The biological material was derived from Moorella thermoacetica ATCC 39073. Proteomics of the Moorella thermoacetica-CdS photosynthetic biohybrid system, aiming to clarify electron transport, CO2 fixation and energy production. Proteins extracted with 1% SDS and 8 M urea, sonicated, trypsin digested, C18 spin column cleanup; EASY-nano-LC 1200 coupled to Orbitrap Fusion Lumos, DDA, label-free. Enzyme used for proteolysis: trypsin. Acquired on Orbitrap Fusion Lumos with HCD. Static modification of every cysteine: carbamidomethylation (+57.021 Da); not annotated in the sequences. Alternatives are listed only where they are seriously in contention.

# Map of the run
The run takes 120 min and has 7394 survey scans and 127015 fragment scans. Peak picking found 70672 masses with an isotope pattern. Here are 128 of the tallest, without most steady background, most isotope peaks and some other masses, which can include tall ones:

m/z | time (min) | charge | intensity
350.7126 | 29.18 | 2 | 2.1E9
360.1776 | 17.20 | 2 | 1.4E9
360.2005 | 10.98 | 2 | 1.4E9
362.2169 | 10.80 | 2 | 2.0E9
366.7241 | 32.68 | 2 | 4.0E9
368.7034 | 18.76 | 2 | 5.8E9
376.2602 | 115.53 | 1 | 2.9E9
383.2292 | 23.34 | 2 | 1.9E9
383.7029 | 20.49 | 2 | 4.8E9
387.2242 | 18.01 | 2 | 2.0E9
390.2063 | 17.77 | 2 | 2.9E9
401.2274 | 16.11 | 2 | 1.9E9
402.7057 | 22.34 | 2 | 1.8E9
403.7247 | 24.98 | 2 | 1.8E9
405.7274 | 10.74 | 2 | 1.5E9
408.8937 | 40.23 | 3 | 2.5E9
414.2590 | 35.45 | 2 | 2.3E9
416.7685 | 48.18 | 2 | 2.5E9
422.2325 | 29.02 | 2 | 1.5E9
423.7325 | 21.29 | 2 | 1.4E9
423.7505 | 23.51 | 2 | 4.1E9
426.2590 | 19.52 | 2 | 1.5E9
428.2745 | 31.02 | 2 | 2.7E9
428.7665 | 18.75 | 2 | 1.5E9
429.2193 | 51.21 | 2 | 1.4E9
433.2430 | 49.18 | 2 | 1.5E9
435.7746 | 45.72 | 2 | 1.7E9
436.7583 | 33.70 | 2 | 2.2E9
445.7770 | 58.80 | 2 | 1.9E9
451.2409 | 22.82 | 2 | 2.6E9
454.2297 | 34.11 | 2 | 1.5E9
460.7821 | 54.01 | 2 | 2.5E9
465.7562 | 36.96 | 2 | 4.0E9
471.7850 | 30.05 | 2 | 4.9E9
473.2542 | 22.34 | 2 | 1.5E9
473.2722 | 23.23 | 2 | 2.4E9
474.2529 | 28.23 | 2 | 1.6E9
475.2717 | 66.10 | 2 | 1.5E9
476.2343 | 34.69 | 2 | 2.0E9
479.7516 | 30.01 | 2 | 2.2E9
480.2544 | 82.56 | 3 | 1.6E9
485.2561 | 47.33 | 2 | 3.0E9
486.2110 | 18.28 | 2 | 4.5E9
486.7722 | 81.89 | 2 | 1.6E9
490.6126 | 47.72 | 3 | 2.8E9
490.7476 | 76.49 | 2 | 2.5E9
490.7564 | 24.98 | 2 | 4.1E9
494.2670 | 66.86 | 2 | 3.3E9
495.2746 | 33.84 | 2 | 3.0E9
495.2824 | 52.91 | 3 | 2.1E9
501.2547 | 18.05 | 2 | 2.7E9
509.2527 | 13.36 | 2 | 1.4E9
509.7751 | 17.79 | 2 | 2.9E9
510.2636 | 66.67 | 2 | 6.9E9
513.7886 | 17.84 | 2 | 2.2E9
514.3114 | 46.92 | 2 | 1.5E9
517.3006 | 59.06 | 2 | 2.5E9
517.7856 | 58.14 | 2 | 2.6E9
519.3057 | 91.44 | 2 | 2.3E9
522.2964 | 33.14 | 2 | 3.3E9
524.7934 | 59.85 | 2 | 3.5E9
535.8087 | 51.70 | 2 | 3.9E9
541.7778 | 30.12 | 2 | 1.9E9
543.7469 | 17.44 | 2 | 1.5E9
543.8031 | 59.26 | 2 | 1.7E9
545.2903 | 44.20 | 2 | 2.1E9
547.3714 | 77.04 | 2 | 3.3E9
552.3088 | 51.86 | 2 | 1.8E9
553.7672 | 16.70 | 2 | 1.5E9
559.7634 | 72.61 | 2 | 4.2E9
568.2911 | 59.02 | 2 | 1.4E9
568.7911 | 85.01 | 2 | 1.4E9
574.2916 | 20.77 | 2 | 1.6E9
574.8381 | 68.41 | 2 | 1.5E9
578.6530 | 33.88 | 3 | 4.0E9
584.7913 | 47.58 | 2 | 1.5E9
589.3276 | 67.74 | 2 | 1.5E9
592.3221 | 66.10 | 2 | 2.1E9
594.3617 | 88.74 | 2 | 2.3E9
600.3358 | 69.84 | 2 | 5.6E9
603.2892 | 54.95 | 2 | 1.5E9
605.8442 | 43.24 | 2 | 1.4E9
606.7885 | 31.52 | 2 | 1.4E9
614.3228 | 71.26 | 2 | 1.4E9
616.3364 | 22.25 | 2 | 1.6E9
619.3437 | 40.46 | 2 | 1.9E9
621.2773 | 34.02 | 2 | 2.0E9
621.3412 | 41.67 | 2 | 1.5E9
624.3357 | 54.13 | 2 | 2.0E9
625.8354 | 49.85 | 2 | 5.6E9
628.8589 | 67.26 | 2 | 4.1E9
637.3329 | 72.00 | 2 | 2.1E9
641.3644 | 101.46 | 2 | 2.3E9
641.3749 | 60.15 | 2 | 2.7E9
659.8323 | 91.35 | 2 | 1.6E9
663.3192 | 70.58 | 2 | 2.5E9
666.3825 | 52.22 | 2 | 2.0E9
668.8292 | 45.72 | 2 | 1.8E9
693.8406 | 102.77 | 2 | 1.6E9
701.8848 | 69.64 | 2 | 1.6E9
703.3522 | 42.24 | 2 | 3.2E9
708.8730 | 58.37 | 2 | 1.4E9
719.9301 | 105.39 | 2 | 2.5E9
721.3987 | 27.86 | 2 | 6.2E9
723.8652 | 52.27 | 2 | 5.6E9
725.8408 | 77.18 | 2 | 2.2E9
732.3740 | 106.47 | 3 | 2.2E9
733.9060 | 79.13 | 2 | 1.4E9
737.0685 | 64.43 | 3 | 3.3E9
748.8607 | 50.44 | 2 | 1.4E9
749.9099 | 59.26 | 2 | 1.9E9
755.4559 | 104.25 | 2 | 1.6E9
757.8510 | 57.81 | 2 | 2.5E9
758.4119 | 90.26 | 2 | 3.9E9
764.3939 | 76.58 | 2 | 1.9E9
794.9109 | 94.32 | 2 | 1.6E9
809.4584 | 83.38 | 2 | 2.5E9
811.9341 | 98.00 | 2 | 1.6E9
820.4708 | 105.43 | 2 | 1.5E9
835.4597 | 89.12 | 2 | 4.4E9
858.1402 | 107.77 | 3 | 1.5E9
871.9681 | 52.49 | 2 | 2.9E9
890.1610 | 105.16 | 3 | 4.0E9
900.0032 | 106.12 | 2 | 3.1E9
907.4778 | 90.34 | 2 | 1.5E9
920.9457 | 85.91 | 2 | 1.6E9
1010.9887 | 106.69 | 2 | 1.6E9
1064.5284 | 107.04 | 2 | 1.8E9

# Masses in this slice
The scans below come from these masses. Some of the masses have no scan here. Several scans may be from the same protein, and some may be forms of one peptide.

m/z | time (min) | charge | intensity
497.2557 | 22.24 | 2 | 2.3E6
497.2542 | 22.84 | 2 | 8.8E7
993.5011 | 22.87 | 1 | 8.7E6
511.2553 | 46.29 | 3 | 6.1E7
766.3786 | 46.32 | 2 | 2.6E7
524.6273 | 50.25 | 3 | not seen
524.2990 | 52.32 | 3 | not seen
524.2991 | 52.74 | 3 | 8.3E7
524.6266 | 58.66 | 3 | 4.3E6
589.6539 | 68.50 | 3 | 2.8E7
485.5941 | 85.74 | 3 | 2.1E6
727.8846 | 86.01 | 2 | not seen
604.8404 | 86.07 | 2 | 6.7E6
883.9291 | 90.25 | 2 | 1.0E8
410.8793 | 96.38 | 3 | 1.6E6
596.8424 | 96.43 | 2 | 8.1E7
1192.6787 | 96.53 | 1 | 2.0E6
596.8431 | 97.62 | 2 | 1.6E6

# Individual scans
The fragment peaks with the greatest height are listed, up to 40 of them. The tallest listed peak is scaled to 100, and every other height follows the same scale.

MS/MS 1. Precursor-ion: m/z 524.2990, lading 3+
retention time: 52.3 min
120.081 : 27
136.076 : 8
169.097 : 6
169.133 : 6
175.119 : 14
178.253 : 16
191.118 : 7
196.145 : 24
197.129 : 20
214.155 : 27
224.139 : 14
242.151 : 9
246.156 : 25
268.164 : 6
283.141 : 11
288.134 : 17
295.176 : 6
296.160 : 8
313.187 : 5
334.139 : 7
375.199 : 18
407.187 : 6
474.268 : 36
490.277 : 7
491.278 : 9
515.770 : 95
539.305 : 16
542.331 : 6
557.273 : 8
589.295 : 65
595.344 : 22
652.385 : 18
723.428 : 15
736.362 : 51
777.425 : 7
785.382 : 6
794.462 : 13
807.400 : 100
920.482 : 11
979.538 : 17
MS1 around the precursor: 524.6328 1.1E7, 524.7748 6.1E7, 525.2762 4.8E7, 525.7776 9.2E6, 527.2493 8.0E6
Potential peptides:
  VPANPLGQAAINHLR: 99%
Fragment annotation:
120.081 : 27 <n/a>
136.076 : 8 <n/a>
169.097 : 6 <n/a>
169.133 : 6 <a2>
175.119 : 14 <y1>
178.253 : 16 <n/a>
191.118 : 7 <n/a>
196.145 : 24 <n/a>
197.129 : 20 <b2>
214.155 : 27 <n/a>
224.139 : 14 <n/a>
242.151 : 9 <n/a>
246.156 : 25 <n/a>
268.164 : 6 <b3>
283.141 : 11 <PAN internal>
288.134 : 17 <n/a>
295.176 : 6 <n/a>
296.160 : 8 <n/a>
313.187 : 5 <n/a>
334.139 : 7 <n/a>
375.199 : 18 <n/a>
407.187 : 6 <n/a>
474.268 : 36 <n/a>
490.277 : 7 <y9²⁺>
491.278 : 9 <y14³⁺>
515.770 : 95 <n/a>
539.305 : 16 <y4>
542.331 : 6 <n/a>
557.273 : 8 <n/a>
589.295 : 65 <n/a>
595.344 : 22 <y11²⁺>
652.385 : 18 <y5>
723.428 : 15 <y6>
736.362 : 51 <n/a>
777.425 : 7 <b8>
785.382 : 6 <n/a>
794.462 : 13 <y7>
807.400 : 100 <n/a>
920.482 : 11 <n/a>
979.538 : 17 <y9>
Likely interfering peptide: QLAFDVEAR (2+), giving 242.151: b2, 246.156: y2, 313.187: b3, 375.199: y3, 474.268: y4, 589.295: y5, 736.362: y6, 807.400: y7, 920.482: y8

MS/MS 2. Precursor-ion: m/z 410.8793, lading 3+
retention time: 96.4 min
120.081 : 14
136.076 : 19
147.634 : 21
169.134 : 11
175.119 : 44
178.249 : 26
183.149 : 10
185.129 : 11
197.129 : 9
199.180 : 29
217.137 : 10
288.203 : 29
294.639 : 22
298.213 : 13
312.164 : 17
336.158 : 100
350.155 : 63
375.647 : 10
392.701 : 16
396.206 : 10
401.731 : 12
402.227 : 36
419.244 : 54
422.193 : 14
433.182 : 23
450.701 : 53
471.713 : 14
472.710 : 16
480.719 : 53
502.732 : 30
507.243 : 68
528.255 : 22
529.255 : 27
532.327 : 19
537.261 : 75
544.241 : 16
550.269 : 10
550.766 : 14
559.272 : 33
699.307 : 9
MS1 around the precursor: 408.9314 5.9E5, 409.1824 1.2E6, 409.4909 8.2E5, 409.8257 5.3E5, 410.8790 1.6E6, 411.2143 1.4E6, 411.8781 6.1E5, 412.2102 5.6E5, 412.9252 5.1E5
Potential peptides:
  IITFGEIMLR plus a calcium ion in place of two protons (+37.947 Da), site not determined: 90%
Fragment annotation:
120.081 : 14 <imm F>
136.076 : 19 <n/a>
147.634 : 21 <n/a>
169.134 : 11 <n/a>
175.119 : 44 <y1>
178.249 : 26 <n/a>
183.149 : 10 <n/a>
185.129 : 11 <n/a>
197.129 : 9 <n/a>
199.180 : 29 <a2>
217.137 : 10 <n/a>
288.203 : 29 <y2>
294.639 : 22 <n/a>
298.213 : 13 <n/a>
312.164 : 17 <n/a>
336.158 : 100 <n/a>
350.155 : 63 <n/a>
375.647 : 10 <n/a>
392.701 : 16 <n/a>
396.206 : 10 <n/a>
401.731 : 12 <n/a>
402.227 : 36 <n/a>
419.244 : 54 <y3>
422.193 : 14 <n/a>
433.182 : 23 <n/a>
450.701 : 53 <n/a>
471.713 : 14 <n/a>
472.710 : 16 <n/a>
480.719 : 53 <n/a>
502.732 : 30 <y8²⁺>
507.243 : 68 <n/a>
528.255 : 22 <n/a>
529.255 : 27 <n/a>
532.327 : 19 <y4>
537.261 : 75 <n/a>
544.241 : 16 <n/a>
550.269 : 10 <y9-H2O²⁺>
550.766 : 14 <y9-NH3²⁺>
559.272 : 33 <y9²⁺>
699.307 : 9 <b6>

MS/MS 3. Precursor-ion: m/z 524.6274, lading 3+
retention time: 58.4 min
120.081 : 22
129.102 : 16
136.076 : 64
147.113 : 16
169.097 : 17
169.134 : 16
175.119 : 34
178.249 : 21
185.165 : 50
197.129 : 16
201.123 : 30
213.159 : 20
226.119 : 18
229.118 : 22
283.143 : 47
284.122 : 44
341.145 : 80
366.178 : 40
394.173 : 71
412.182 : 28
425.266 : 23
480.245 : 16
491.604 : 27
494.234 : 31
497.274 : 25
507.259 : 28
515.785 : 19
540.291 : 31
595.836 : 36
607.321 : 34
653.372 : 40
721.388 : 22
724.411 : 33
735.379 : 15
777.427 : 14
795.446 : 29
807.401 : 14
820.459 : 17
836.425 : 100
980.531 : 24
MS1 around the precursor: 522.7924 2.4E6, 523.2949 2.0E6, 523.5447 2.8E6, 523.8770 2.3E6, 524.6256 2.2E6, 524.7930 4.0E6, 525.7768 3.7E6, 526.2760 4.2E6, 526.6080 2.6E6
Relative to scan 1, the neutral mass is about 0.99 Da heavier. Shared peaks include that scan's b2, b8 and y1. Moved by the same mass: that scan's y4 to 540.291, y5 to 653.372, y6 to 724.411, y7 to 795.446, y9 to 980.531.
Potential peptides:
  VPANPLGQAAIN(+0.98)HLR: 99%
Fragment annotation:
120.081 : 22 <n/a>
129.102 : 16 <n/a>
136.076 : 64 <n/a>
147.113 : 16 <n/a>
169.097 : 17 <n/a>
169.134 : 16 <a2>
175.119 : 34 <y1>
178.249 : 21 <n/a>
185.165 : 50 <n/a>
197.129 : 16 <b2>
201.123 : 30 <n/a>
213.159 : 20 <n/a>
226.119 : 18 <n/a>
229.118 : 22 <n/a>
283.143 : 47 <PAN internal>
284.122 : 44 <n/a>
341.145 : 80 <n/a>
366.178 : 40 <IN(+0.98)H internal>
394.173 : 71 <n/a>
412.182 : 28 <n/a>
425.266 : 23 <y3>
480.245 : 16 <n/a>
491.604 : 27 <y14³⁺>
494.234 : 31 <n/a>
497.274 : 25 <n/a>
507.259 : 28 <n/a>
515.785 : 19 <n/a>
540.291 : 31 <y4>
595.836 : 36 <y11²⁺>
607.321 : 34 <n/a>
653.372 : 40 <y5>
721.388 : 22 <n/a>
724.411 : 33 <y6>
735.379 : 15 <n/a>
777.427 : 14 <b8>
795.446 : 29 <y7>
807.401 : 14 <n/a>
820.459 : 17 <n/a>
836.425 : 100 <n/a>
980.531 : 24 <y9>

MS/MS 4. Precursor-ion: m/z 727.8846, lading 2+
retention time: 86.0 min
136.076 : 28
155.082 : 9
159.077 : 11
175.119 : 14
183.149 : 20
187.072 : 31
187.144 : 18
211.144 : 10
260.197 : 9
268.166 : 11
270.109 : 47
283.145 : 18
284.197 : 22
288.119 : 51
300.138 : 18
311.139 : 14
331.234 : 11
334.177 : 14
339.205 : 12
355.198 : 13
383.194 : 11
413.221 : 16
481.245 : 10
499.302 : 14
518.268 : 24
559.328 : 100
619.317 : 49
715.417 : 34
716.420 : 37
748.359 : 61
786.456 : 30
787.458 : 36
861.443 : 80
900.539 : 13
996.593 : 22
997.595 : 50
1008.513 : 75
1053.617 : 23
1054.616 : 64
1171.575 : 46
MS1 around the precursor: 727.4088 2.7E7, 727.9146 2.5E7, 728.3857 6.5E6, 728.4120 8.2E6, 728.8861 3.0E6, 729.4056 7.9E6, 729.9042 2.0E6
Potential peptides:
  LGIYFLETGASQR: 99%
Fragment annotation:
136.076 : 28 <imm Y>
155.082 : 9 <n/a>
159.077 : 11 <n/a>
175.119 : 14 <y1>
183.149 : 20 <n/a>
187.072 : 31 <n/a>
187.144 : 18 <n/a>
211.144 : 10 <n/a>
260.197 : 9 <n/a>
268.166 : 11 <n/a>
270.109 : 47 <ETG-H2O internal>
283.145 : 18 <n/a>
284.197 : 22 <b3>
288.119 : 51 <ETG internal>
300.138 : 18 <n/a>
311.139 : 14 <n/a>
331.234 : 11 <n/a>
334.177 : 14 <GIY internal>
339.205 : 12 <n/a>
355.198 : 13 <n/a>
383.194 : 11 <n/a>
413.221 : 16 <n/a>
481.245 : 10 <GIYF internal>
499.302 : 14 <n/a>
518.268 : 24 <y5>
559.328 : 100 <n/a>
619.317 : 49 <y6>
715.417 : 34 <n/a>
716.420 : 37 <n/a>
748.359 : 61 <y7>
786.456 : 30 <n/a>
787.458 : 36 <n/a>
861.443 : 80 <y8>
900.539 : 13 <n/a>
996.593 : 22 <n/a>
997.595 : 50 <n/a>
1008.513 : 75 <y9>
1053.617 : 23 <n/a>
1054.616 : 64 <n/a>
1171.575 : 46 <y10>

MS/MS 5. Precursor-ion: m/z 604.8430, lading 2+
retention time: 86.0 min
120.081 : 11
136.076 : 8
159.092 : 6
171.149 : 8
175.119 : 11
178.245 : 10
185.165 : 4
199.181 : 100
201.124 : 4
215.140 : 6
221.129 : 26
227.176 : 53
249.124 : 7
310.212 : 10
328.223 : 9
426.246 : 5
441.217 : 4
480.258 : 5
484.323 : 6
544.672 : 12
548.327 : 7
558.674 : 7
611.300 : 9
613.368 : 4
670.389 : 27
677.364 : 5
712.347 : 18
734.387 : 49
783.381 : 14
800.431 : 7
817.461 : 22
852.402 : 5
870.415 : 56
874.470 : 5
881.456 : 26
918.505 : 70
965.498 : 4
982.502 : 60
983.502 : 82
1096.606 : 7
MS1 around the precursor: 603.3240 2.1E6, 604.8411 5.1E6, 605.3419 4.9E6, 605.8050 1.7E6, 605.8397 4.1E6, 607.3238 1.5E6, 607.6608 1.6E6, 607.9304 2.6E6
Potential peptides:
  IITFGEIM(+15.99)LR: 90%
Fragment annotation:
120.081 : 11 <imm F>
136.076 : 8 <n/a>
159.092 : 6 <n/a>
171.149 : 8 <n/a>
175.119 : 11 <y1>
178.245 : 10 <n/a>
185.165 : 4 <n/a>
199.181 : 100 <a2>
201.124 : 4 <n/a>
215.140 : 6 <IT internal>
221.129 : 26 <TF-CO internal>
227.176 : 53 <b2>
249.124 : 7 <TF internal>
310.212 : 10 <b3-H2O>
328.223 : 9 <b3>
426.246 : 5 <n/a>
441.217 : 4 <n/a>
480.258 : 5 <n/a>
484.323 : 6 <y4-CH4SO>
544.672 : 12 <n/a>
548.327 : 7 <y4>
558.674 : 7 <n/a>
611.300 : 9 <n/a>
613.368 : 4 <y5-CH4SO>
670.389 : 27 <y6-CH4SO>
677.364 : 5 <y5>
712.347 : 18 <n/a>
734.387 : 49 <y6>
783.381 : 14 <n/a>
800.431 : 7 <n/a>
817.461 : 22 <y7-CH4SO>
852.402 : 5 <n/a>
870.415 : 56 <n/a>
874.470 : 5 <n/a>
881.456 : 26 <y7>
918.505 : 70 <y8-CH4SO>
965.498 : 4 <n/a>
982.502 : 60 <y8>
983.502 : 82 <n/a>
1096.606 : 7 <n/a>
Likely interfering peptide: LLISATMFTGR (2+), giving 480.258: y4, 611.300: y5, 712.347: y6, 783.381: y7, 870.415: y8, 983.502: y9

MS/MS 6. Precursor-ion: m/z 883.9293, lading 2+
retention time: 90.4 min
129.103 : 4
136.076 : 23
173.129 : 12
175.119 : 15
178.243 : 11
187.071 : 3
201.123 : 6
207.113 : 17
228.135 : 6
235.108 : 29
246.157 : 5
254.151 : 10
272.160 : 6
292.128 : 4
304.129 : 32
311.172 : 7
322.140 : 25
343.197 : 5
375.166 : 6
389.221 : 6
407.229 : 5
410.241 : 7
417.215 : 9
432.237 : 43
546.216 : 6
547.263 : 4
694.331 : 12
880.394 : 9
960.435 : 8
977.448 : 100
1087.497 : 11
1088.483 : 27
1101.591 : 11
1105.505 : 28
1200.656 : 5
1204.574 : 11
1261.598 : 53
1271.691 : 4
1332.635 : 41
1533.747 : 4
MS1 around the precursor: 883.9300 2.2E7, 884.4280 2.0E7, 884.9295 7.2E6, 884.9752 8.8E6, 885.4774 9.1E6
Potential peptides:
  YASIAGVQPGEFDWAR: 99%
Fragment annotation:
129.103 : 4 <n/a>
136.076 : 23 <imm Y>
173.129 : 12 <SI-CO internal>
175.119 : 15 <y1>
178.243 : 11 <n/a>
187.071 : 3 <GE internal>
201.123 : 6 <SI internal>
207.113 : 17 <a2>
228.135 : 6 <VQ internal>
235.108 : 29 <b2>
246.157 : 5 <y2>
254.151 : 10 <ASI-H2O internal>
272.160 : 6 <ASI internal>
292.128 : 4 <n/a>
304.129 : 32 <b3-H2O>
311.172 : 7 <n/a>
322.140 : 25 <b3>
343.197 : 5 <ASIA internal>
375.166 : 6 <n/a>
389.221 : 6 <n/a>
407.229 : 5 <n/a>
410.241 : 7 <n/a>
417.215 : 9 <b4-H2O>
432.237 : 43 <y3>
546.216 : 6 <n/a>
547.263 : 4 <y4>
694.331 : 12 <y5>
880.394 : 9 <y7>
960.435 : 8 <n/a>
977.448 : 100 <y8>
1087.497 : 11 <y9-H2O>
1088.483 : 27 <y9-NH3>
1101.591 : 11 <n/a>
1105.505 : 28 <y9>
1200.656 : 5 <n/a>
1204.574 : 11 <y10>
1261.598 : 53 <y11>
1271.691 : 4 <n/a>
1332.635 : 41 <y12>
1533.747 : 4 <n/a>

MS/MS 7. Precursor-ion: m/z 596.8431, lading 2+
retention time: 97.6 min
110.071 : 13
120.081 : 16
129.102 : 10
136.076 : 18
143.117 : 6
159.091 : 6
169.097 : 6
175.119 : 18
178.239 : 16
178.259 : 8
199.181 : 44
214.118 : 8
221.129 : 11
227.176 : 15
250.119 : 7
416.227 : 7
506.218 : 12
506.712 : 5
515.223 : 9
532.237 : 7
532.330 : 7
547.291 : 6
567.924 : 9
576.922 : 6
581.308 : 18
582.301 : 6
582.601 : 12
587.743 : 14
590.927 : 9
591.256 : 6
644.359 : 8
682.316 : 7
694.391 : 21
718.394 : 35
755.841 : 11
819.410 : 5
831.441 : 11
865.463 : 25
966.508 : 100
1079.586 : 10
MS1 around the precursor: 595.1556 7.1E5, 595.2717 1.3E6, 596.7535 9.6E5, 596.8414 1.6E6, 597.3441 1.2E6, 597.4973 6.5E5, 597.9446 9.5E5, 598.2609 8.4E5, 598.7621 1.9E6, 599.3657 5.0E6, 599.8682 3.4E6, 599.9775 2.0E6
Compared with scan 5, the neutral mass is about 16.00 Da lighter. The peaks in common include scan 5's b2 and y1. Shifted by that mass: scan 5's y4 to 532.330, y6 to 718.394, y7 to 865.463, y8 to 966.508.
Potential peptides:
  IITFGEIMLR: 99%
Fragment annotation:
110.071 : 13 <n/a>
120.081 : 16 <imm F>
129.102 : 10 <n/a>
136.076 : 18 <n/a>
143.117 : 6 <n/a>
159.091 : 6 <n/a>
169.097 : 6 <n/a>
175.119 : 18 <y1>
178.239 : 16 <n/a>
178.259 : 8 <n/a>
199.181 : 44 <a2>
214.118 : 8 <n/a>
221.129 : 11 <n/a>
227.176 : 15 <b2>
250.119 : 7 <n/a>
416.227 : 7 <n/a>
506.218 : 12 <n/a>
506.712 : 5 <n/a>
515.223 : 9 <n/a>
532.237 : 7 <n/a>
532.330 : 7 <y4>
547.291 : 6 <n/a>
567.924 : 9 <n/a>
576.922 : 6 <n/a>
581.308 : 18 <n/a>
582.301 : 6 <n/a>
582.601 : 12 <n/a>
587.743 : 14 <n/a>
590.927 : 9 <n/a>
591.256 : 6 <n/a>
644.359 : 8 <n/a>
682.316 : 7 <n/a>
694.391 : 21 <n/a>
718.394 : 35 <y6>
755.841 : 11 <n/a>
819.410 : 5 <n/a>
831.441 : 11 <n/a>
865.463 : 25 <y7>
966.508 : 100 <y8>
1079.586 : 10 <y9>

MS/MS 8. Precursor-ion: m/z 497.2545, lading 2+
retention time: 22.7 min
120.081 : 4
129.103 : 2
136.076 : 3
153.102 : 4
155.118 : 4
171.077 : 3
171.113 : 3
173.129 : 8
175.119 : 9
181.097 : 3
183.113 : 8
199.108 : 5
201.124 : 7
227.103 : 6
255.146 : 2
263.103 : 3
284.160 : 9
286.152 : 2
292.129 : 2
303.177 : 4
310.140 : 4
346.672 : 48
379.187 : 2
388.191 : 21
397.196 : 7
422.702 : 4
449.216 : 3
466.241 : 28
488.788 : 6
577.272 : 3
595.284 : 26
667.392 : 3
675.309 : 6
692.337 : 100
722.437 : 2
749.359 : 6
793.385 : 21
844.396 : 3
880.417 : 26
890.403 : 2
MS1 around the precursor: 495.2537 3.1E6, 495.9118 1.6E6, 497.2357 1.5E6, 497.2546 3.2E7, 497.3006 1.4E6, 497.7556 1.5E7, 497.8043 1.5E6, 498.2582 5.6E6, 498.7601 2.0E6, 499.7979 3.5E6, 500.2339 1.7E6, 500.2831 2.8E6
Potential peptides:
  LSTPEYQR: 99%
Fragment annotation:
120.081 : 4 <n/a>
129.103 : 2 <n/a>
136.076 : 3 <imm Y>
153.102 : 4 <n/a>
155.118 : 4 <n/a>
171.077 : 3 <n/a>
171.113 : 3 <TP-CO internal>
173.129 : 8 <a2>
175.119 : 9 <y1>
181.097 : 3 <TP-H2O internal>
183.113 : 8 <b2-H2O>
199.108 : 5 <TP internal>
201.124 : 7 <b2>
227.103 : 6 <PE internal>
255.146 : 2 <n/a>
263.103 : 3 <n/a>
284.160 : 9 <b3-H2O>
286.152 : 2 <y2-NH3>
292.129 : 2 <YQ internal>
303.177 : 4 <y2>
310.140 : 4 <n/a>
346.672 : 48 <y5²⁺>
379.187 : 2 <n/a>
388.191 : 21 <y6-H2O²⁺>
397.196 : 7 <y6²⁺>
422.702 : 4 <n/a>
449.216 : 3 <y3-NH3>
466.241 : 28 <y3>
488.788 : 6 <n/a>
577.272 : 3 <y4-H2O>
595.284 : 26 <y4>
667.392 : 3 <n/a>
675.309 : 6 <y5-NH3>
692.337 : 100 <y5>
722.437 : 2 <n/a>
749.359 : 6 <n/a>
793.385 : 21 <y6>
844.396 : 3 <n/a>
880.417 : 26 <y7>
890.403 : 2 <n/a>

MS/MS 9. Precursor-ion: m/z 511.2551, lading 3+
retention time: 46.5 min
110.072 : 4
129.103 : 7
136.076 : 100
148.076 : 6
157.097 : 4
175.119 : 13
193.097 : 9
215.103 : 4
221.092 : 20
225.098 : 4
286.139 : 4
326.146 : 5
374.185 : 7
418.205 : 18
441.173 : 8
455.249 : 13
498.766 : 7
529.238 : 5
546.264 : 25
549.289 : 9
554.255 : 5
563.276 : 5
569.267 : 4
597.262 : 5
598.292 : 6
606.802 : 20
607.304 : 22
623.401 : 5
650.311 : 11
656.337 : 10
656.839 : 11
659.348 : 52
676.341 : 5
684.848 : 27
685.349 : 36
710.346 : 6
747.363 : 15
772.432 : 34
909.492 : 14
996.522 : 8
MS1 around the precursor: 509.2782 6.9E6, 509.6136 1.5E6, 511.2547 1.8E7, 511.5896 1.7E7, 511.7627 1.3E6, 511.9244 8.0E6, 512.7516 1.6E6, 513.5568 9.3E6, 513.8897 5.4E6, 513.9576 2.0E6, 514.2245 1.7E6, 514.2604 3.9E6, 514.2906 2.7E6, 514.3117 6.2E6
Potential peptides:
  YGVDTSHILQGGER: 99%
Fragment annotation:
110.072 : 4 <imm H>
129.103 : 7 <GV-CO internal>
136.076 : 100 <imm Y>
148.076 : 6 <n/a>
157.097 : 4 <GV internal>
175.119 : 13 <y1>
193.097 : 9 <a2>
215.103 : 4 <VD internal>
221.092 : 20 <b2>
225.098 : 4 <SH internal>
286.139 : 4 <n/a>
326.146 : 5 <TSH internal>
374.185 : 7 <n/a>
418.205 : 18 <y4>
441.173 : 8 <DTSH internal>
455.249 : 13 <y8²⁺>
498.766 : 7 <y9²⁺>
529.238 : 5 <y5-NH3>
546.264 : 25 <y5>
549.289 : 9 <y10²⁺>
554.255 : 5 <n/a>
563.276 : 5 <n/a>
569.267 : 4 <n/a>
597.262 : 5 <n/a>
598.292 : 6 <y11-NH3²⁺>
606.802 : 20 <y11²⁺>
607.304 : 22 <y11²⁺ iso1>
623.401 : 5 <n/a>
650.311 : 11 <n/a>
656.337 : 10 <y12²⁺>
656.839 : 11 <y12²⁺ iso1>
659.348 : 52 <y6>
676.341 : 5 <y13-NH3²⁺>
684.848 : 27 <y13²⁺>
685.349 : 36 <y13²⁺ iso1>
710.346 : 6 <n/a>
747.363 : 15 <n/a>
772.432 : 34 <y7>
909.492 : 14 <y8>
996.522 : 8 <y9>

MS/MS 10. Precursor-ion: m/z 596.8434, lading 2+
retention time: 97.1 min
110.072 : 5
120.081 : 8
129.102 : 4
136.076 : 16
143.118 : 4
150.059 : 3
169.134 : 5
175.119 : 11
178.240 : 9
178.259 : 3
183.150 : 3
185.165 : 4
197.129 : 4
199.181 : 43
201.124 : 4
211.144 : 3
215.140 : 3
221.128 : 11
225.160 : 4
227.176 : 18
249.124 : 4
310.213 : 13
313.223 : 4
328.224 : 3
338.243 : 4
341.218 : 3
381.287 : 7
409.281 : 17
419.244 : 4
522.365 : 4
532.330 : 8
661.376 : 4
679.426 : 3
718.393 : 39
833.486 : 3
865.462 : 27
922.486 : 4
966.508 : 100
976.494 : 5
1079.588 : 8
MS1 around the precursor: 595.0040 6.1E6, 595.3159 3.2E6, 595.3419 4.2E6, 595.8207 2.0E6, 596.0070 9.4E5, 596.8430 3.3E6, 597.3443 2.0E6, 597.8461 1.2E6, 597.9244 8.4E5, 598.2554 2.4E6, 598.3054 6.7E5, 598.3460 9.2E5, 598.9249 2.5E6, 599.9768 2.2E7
The same precursor as scan 7. The peaks in common include that scan's b2, y1, y4, y6, y7, y8 and y9.
Potential peptides:
  IITFGEIMLR: 99%
Fragment annotation:
110.072 : 5 <n/a>
120.081 : 8 <imm F>
129.102 : 4 <n/a>
136.076 : 16 <n/a>
143.118 : 4 <n/a>
150.059 : 3 <n/a>
169.134 : 5 <n/a>
175.119 : 11 <y1>
178.240 : 9 <n/a>
178.259 : 3 <n/a>
183.150 : 3 <n/a>
185.165 : 4 <n/a>
197.129 : 4 <IT-H2O internal>
199.181 : 43 <a2>
201.124 : 4 <n/a>
211.144 : 3 <n/a>
215.140 : 3 <IT internal>
221.128 : 11 <TF-CO internal>
225.160 : 4 <n/a>
227.176 : 18 <b2>
249.124 : 4 <TF internal>
310.213 : 13 <b3-H2O>
313.223 : 4 <n/a>
328.224 : 3 <b3>
338.243 : 4 <n/a>
341.218 : 3 <n/a>
381.287 : 7 <n/a>
409.281 : 17 <n/a>
419.244 : 4 <y3>
522.365 : 4 <n/a>
532.330 : 8 <y4>
661.376 : 4 <y5>
679.426 : 3 <n/a>
718.393 : 39 <y6>
833.486 : 3 <n/a>
865.462 : 27 <y7>
922.486 : 4 <n/a>
966.508 : 100 <y8>
976.494 : 5 <n/a>
1079.588 : 8 <y9>

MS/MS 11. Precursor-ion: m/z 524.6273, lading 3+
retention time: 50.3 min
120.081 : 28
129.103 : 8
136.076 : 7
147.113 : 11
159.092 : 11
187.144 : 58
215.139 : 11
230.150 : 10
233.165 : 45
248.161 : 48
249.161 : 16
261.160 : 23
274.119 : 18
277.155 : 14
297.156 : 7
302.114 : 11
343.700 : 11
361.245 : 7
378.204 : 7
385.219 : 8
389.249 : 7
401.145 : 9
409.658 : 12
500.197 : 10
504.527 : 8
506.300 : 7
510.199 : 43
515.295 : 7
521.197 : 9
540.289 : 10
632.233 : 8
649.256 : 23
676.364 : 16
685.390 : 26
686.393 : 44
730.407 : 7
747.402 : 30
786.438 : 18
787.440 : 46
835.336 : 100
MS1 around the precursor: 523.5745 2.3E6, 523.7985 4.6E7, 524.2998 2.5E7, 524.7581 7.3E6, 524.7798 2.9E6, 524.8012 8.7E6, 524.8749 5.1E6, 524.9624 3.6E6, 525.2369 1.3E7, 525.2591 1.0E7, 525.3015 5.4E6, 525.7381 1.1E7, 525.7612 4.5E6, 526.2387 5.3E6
Potential peptides:
  VPANPLGQAAIN(+0.98)HLR: 40%
Fragment annotation:
120.081 : 28 <n/a>
129.103 : 8 <n/a>
136.076 : 7 <n/a>
147.113 : 11 <n/a>
159.092 : 11 <n/a>
187.144 : 58 <n/a>
215.139 : 11 <n/a>
230.150 : 10 <n/a>
233.165 : 45 <n/a>
248.161 : 48 <n/a>
249.161 : 16 <n/a>
261.160 : 23 <n/a>
274.119 : 18 <n/a>
277.155 : 14 <n/a>
297.156 : 7 <n/a>
302.114 : 11 <n/a>
343.700 : 11 <n/a>
361.245 : 7 <n/a>
378.204 : 7 <n/a>
385.219 : 8 <n/a>
389.249 : 7 <n/a>
401.145 : 9 <n/a>
409.658 : 12 <n/a>
500.197 : 10 <n/a>
504.527 : 8 <n/a>
506.300 : 7 <n/a>
510.199 : 43 <n/a>
515.295 : 7 <n/a>
521.197 : 9 <n/a>
540.289 : 10 <y4>
632.233 : 8 <n/a>
649.256 : 23 <n/a>
676.364 : 16 <n/a>
685.390 : 26 <n/a>
686.393 : 44 <n/a>
730.407 : 7 <n/a>
747.402 : 30 <n/a>
786.438 : 18 <prec²⁺>
787.440 : 46 <n/a>
835.336 : 100 <n/a>

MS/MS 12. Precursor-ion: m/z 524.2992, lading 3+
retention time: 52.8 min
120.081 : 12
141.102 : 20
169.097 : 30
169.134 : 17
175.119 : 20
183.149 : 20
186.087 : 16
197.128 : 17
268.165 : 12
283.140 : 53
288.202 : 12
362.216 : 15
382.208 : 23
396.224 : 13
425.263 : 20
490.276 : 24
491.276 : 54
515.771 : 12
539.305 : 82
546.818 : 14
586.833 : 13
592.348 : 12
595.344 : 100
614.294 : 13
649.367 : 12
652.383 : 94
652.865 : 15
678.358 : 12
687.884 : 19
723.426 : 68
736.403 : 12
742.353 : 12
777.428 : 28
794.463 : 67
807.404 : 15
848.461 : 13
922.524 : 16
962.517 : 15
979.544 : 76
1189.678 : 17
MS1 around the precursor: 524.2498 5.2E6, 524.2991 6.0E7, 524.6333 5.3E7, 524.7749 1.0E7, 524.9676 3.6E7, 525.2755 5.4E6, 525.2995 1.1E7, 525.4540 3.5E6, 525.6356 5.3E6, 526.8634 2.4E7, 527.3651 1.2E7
Same precursor as scan 1 and at about the same time. Recurring here: that scan's y4, y5, y6, y7, y9, y9²⁺, y11²⁺ and y14³⁺.
Potential peptides:
  VPANPLGQAAINHLR: 99%
Fragment annotation:
120.081 : 12 <n/a>
141.102 : 20 <PA-CO internal>
169.097 : 30 <PA internal>
169.134 : 17 <a2>
175.119 : 20 <y1>
183.149 : 20 <n/a>
186.087 : 16 <AN internal>
197.128 : 17 <b2>
268.165 : 12 <b3>
283.140 : 53 <PAN internal>
288.202 : 12 <y2>
362.216 : 15 <y6²⁺>
382.208 : 23 <b4>
396.224 : 13 <ANPL internal>
425.263 : 20 <y3>
490.276 : 24 <y9²⁺>
491.276 : 54 <y14³⁺>
515.771 : 12 <n/a>
539.305 : 82 <y4>
546.818 : 14 <y10²⁺>
586.833 : 13 <y11-NH3²⁺>
592.348 : 12 <b6>
595.344 : 100 <y11²⁺>
614.294 : 13 <n/a>
649.367 : 12 <b7>
652.383 : 94 <y5>
652.865 : 15 <n/a>
678.358 : 12 <n/a>
687.884 : 19 <y13²⁺>
723.426 : 68 <y6>
736.403 : 12 <y14²⁺>
742.353 : 12 <n/a>
777.428 : 28 <b8>
794.463 : 67 <y7>
807.404 : 15 <n/a>
848.461 : 13 <b9>
922.524 : 16 <y8>
962.517 : 15 <y9-NH3>
979.544 : 76 <y9>
1189.678 : 17 <y11>

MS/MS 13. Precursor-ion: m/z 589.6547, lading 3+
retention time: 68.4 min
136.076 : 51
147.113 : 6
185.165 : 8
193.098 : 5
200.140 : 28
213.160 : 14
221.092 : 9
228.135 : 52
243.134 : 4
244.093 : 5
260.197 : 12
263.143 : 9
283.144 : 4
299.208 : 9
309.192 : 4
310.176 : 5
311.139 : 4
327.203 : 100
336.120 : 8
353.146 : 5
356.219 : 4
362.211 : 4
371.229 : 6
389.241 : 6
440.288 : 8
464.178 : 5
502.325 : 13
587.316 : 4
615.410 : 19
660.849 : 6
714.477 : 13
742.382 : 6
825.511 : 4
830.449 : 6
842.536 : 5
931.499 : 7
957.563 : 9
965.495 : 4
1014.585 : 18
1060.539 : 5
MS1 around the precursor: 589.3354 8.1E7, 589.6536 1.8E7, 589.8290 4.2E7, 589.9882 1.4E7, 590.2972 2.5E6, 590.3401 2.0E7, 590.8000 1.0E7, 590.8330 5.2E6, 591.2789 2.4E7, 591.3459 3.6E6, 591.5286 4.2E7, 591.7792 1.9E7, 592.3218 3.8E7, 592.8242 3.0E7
Against scan 4, this peptide measures about 312.19 Da heavier. Moved by the same mass: that scan's y5 to 830.449 (y8 here), y6 to 931.499 (y9 here), y7 to 1060.539 (y10 here).
Potential peptides:
  LGIYFLETGASQRPSK: 90%
Fragment annotation:
136.076 : 51 <imm Y>
147.113 : 6 <y1>
185.165 : 8 <n/a>
193.098 : 5 <n/a>
200.140 : 28 <n/a>
213.160 : 14 <n/a>
221.092 : 9 <n/a>
228.135 : 52 <n/a>
243.134 : 4 <n/a>
244.093 : 5 <n/a>
260.197 : 12 <n/a>
263.143 : 9 <n/a>
283.144 : 4 <n/a>
299.208 : 9 <n/a>
309.192 : 4 <n/a>
310.176 : 5 <n/a>
311.139 : 4 <n/a>
327.203 : 100 <n/a>
336.120 : 8 <n/a>
353.146 : 5 <n/a>
356.219 : 4 <n/a>
362.211 : 4 <n/a>
371.229 : 6 <n/a>
389.241 : 6 <n/a>
440.288 : 8 <n/a>
464.178 : 5 <n/a>
502.325 : 13 <n/a>
587.316 : 4 <y11²⁺>
615.410 : 19 <n/a>
660.849 : 6 <y12²⁺>
714.477 : 13 <n/a>
742.382 : 6 <y13²⁺>
825.511 : 4 <n/a>
830.449 : 6 <y8>
842.536 : 5 <n/a>
931.499 : 7 <y9>
957.563 : 9 <n/a>
965.495 : 4 <n/a>
1014.585 : 18 <n/a>
1060.539 : 5 <y10>
Likely interfering peptide: YGDQVILELK (2+), giving 221.092: b2, 260.197: y2, 336.120: b3, 389.241: y3, 464.178: b4, 502.325: y4, 615.410: y5, 714.477: y6, 842.536: y7, 957.563: y8, 1014.585: y9

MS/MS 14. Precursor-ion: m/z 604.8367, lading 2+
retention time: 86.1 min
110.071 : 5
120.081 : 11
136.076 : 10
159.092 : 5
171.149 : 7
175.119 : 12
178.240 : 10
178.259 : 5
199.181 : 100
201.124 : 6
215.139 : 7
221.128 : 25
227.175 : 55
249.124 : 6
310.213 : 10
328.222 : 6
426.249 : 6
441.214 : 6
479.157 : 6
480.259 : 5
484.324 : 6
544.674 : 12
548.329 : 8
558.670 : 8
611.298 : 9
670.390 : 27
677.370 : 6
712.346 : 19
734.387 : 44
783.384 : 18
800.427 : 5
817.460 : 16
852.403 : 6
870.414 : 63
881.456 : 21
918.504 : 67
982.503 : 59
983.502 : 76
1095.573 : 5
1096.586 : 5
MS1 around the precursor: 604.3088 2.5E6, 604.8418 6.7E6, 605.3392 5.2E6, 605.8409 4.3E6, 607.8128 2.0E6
Same precursor as scan 5 and at about the same time. The peaks in common include that scan's b2, b3, y1, y5, y6, y7 and y8.
Potential peptides:
  IITFGEIM(+15.99)LR: 90%
Fragment annotation:
110.071 : 5 <n/a>
120.081 : 11 <imm F>
136.076 : 10 <n/a>
159.092 : 5 <n/a>
171.149 : 7 <n/a>
175.119 : 12 <y1>
178.240 : 10 <n/a>
178.259 : 5 <n/a>
199.181 : 100 <a2>
201.124 : 6 <n/a>
215.139 : 7 <IT internal>
221.128 : 25 <TF-CO internal>
227.175 : 55 <b2>
249.124 : 6 <TF internal>
310.213 : 10 <b3-H2O>
328.222 : 6 <b3>
426.249 : 6 <n/a>
441.214 : 6 <n/a>
479.157 : 6 <n/a>
480.259 : 5 <n/a>
484.324 : 6 <y4-CH4SO>
544.674 : 12 <n/a>
548.329 : 8 <n/a>
558.670 : 8 <n/a>
611.298 : 9 <n/a>
670.390 : 27 <y6-CH4SO>
677.370 : 6 <y5>
712.346 : 19 <n/a>
734.387 : 44 <y6>
783.384 : 18 <n/a>
800.427 : 5 <n/a>
817.460 : 16 <y7-CH4SO>
852.403 : 6 <n/a>
870.414 : 63 <n/a>
881.456 : 21 <y7>
918.504 : 67 <y8-CH4SO>
982.503 : 59 <y8>
983.502 : 76 <n/a>
1095.573 : 5 <n/a>
1096.586 : 5 <n/a>
Likely interfering peptide: LLISATMFTGR (2+), giving 480.259: y4, 611.298: y5, 712.346: y6, 783.384: y7, 870.414: y8, 983.502: y9, 1096.586: y10

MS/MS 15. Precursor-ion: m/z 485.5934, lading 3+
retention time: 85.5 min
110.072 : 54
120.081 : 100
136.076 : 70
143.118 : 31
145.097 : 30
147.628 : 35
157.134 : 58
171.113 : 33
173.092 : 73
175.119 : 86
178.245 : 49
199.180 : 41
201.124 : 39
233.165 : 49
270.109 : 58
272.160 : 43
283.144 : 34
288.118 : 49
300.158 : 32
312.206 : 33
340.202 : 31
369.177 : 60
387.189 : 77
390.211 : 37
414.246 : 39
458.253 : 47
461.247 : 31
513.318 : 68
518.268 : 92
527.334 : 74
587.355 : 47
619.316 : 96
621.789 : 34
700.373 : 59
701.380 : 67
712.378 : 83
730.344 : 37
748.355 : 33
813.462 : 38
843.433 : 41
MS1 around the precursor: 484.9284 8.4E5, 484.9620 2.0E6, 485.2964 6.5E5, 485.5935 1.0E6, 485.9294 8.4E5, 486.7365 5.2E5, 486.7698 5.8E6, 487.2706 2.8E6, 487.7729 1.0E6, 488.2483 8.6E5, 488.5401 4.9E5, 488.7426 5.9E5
Same neutral mass as scan 4, at another charge. Recurring here: that scan's y1, y5, y6 and y7.
Potential peptides:
  LGIYFLETGASQR: 99%
Fragment annotation:
110.072 : 54 <n/a>
120.081 : 100 <imm F>
136.076 : 70 <imm Y>
143.118 : 31 <a2>
145.097 : 30 <n/a>
147.628 : 35 <n/a>
157.134 : 58 <n/a>
171.113 : 33 <b2>
173.092 : 73 <n/a>
175.119 : 86 <y1>
178.245 : 49 <n/a>
199.180 : 41 <n/a>
201.124 : 39 <n/a>
233.165 : 49 <n/a>
270.109 : 58 <ETG-H2O internal>
272.160 : 43 <n/a>
283.144 : 34 <n/a>
288.118 : 49 <ETG internal>
300.158 : 32 <n/a>
312.206 : 33 <n/a>
340.202 : 31 <n/a>
369.177 : 60 <n/a>
387.189 : 77 <n/a>
390.211 : 37 <y3>
414.246 : 39 <n/a>
458.253 : 47 <n/a>
461.247 : 31 <y4>
513.318 : 68 <n/a>
518.268 : 92 <y5>
527.334 : 74 <n/a>
587.355 : 47 <n/a>
619.316 : 96 <y6>
621.789 : 34 <n/a>
700.373 : 59 <n/a>
701.380 : 67 <n/a>
712.378 : 83 <n/a>
730.344 : 37 <y7-H2O>
748.355 : 33 <y7>
813.462 : 38 <n/a>
843.433 : 41 <y8-H2O>

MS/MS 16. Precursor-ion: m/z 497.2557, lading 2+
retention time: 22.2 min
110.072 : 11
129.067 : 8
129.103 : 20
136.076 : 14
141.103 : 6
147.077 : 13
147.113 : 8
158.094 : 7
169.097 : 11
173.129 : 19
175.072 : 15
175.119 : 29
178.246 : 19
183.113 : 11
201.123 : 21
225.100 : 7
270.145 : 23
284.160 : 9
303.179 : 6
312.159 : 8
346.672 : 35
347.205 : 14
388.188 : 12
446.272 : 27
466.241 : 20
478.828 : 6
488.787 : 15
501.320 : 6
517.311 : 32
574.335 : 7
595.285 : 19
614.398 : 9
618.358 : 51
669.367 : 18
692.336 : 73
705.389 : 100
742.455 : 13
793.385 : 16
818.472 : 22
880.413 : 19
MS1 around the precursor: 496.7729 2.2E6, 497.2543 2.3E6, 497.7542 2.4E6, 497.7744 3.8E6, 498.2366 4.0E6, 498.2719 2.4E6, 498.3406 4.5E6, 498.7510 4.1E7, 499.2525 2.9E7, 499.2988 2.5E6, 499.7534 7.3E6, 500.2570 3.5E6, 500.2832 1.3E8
Same precursor as scan 8 and at about the same time. Recurring here: that scan's y1, y2, y3, y4, y5, y5²⁺, y6 and y7.
Potential peptides:
  LSTPEYQR: 99%
Fragment annotation:
110.072 : 11 <n/a>
129.067 : 8 <n/a>
129.103 : 20 <n/a>
136.076 : 14 <imm Y>
141.103 : 6 <n/a>
147.077 : 13 <n/a>
147.113 : 8 <n/a>
158.094 : 7 <y1-NH3>
169.097 : 11 <n/a>
173.129 : 19 <a2>
175.072 : 15 <n/a>
175.119 : 29 <y1>
178.246 : 19 <n/a>
183.113 : 11 <b2-H2O>
201.123 : 21 <b2>
225.100 : 7 <n/a>
270.145 : 23 <n/a>
284.160 : 9 <b3-H2O>
303.179 : 6 <y2>
312.159 : 8 <n/a>
346.672 : 35 <y5²⁺>
347.205 : 14 <n/a>
388.188 : 12 <y6-H2O²⁺>
446.272 : 27 <n/a>
466.241 : 20 <y3>
478.828 : 6 <n/a>
488.787 : 15 <n/a>
501.320 : 6 <n/a>
517.311 : 32 <n/a>
574.335 : 7 <n/a>
595.285 : 19 <y4>
614.398 : 9 <n/a>
618.358 : 51 <n/a>
669.367 : 18 <n/a>
692.336 : 73 <y5>
705.389 : 100 <n/a>
742.455 : 13 <n/a>
793.385 : 16 <y6>
818.472 : 22 <n/a>
880.413 : 19 <y7>

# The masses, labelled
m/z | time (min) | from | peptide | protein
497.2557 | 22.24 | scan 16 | LSTPEYQR | PfkB (Q2RLD9)
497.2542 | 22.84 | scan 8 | LSTPEYQR | PfkB (Q2RLD9)
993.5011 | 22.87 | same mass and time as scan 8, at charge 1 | LSTPEYQR | PfkB (Q2RLD9)
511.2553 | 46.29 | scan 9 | YGVDTSHILQGGER | PfkB (Q2RLD9)
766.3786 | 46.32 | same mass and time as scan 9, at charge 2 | YGVDTSHILQGGER | PfkB (Q2RLD9)
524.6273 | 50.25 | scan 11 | VPANPLGQAAIN(+0.98)HLR (only a guess) | PfkB (Q2RLD9), if the peptide is right
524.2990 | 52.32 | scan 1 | VPANPLGQAAINHLR | PfkB (Q2RLD9)
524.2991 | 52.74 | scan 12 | VPANPLGQAAINHLR | PfkB (Q2RLD9)
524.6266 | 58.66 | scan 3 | VPANPLGQAAIN(+0.98)HLR | PfkB (Q2RLD9)
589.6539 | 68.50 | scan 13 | LGIYFLETGASQRPSK | PfkB (Q2RLD9)
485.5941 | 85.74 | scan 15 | LGIYFLETGASQR | PfkB (Q2RLD9)
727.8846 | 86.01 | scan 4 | LGIYFLETGASQR | PfkB (Q2RLD9)
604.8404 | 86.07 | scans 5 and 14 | IITFGEIM(+15.99)LR | PfkB (Q2RLD9)
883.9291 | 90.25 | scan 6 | YASIAGVQPGEFDWAR | PfkB (Q2RLD9)
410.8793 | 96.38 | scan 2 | IITFGEIMLR, carrying a calcium ion in place of two protons (+37.947 Da) at an undetermined site | PfkB (Q2RLD9)
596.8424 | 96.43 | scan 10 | IITFGEIMLR | PfkB (Q2RLD9)
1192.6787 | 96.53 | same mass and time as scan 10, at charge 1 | IITFGEIMLR | PfkB (Q2RLD9)
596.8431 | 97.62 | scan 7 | IITFGEIMLR | PfkB (Q2RLD9)

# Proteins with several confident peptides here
- Scans 1, 2, 3, 4, 5, 6, 7, 8, 9, 10, 12, 13, 14, 15 and 16: 7 peptides of PfkB (Moth_0419, Q2RLD9). These scans cover residues 4-21, 56-70, 72-101 and 108-123 of its 340 residues. Scan 11 may belong here too.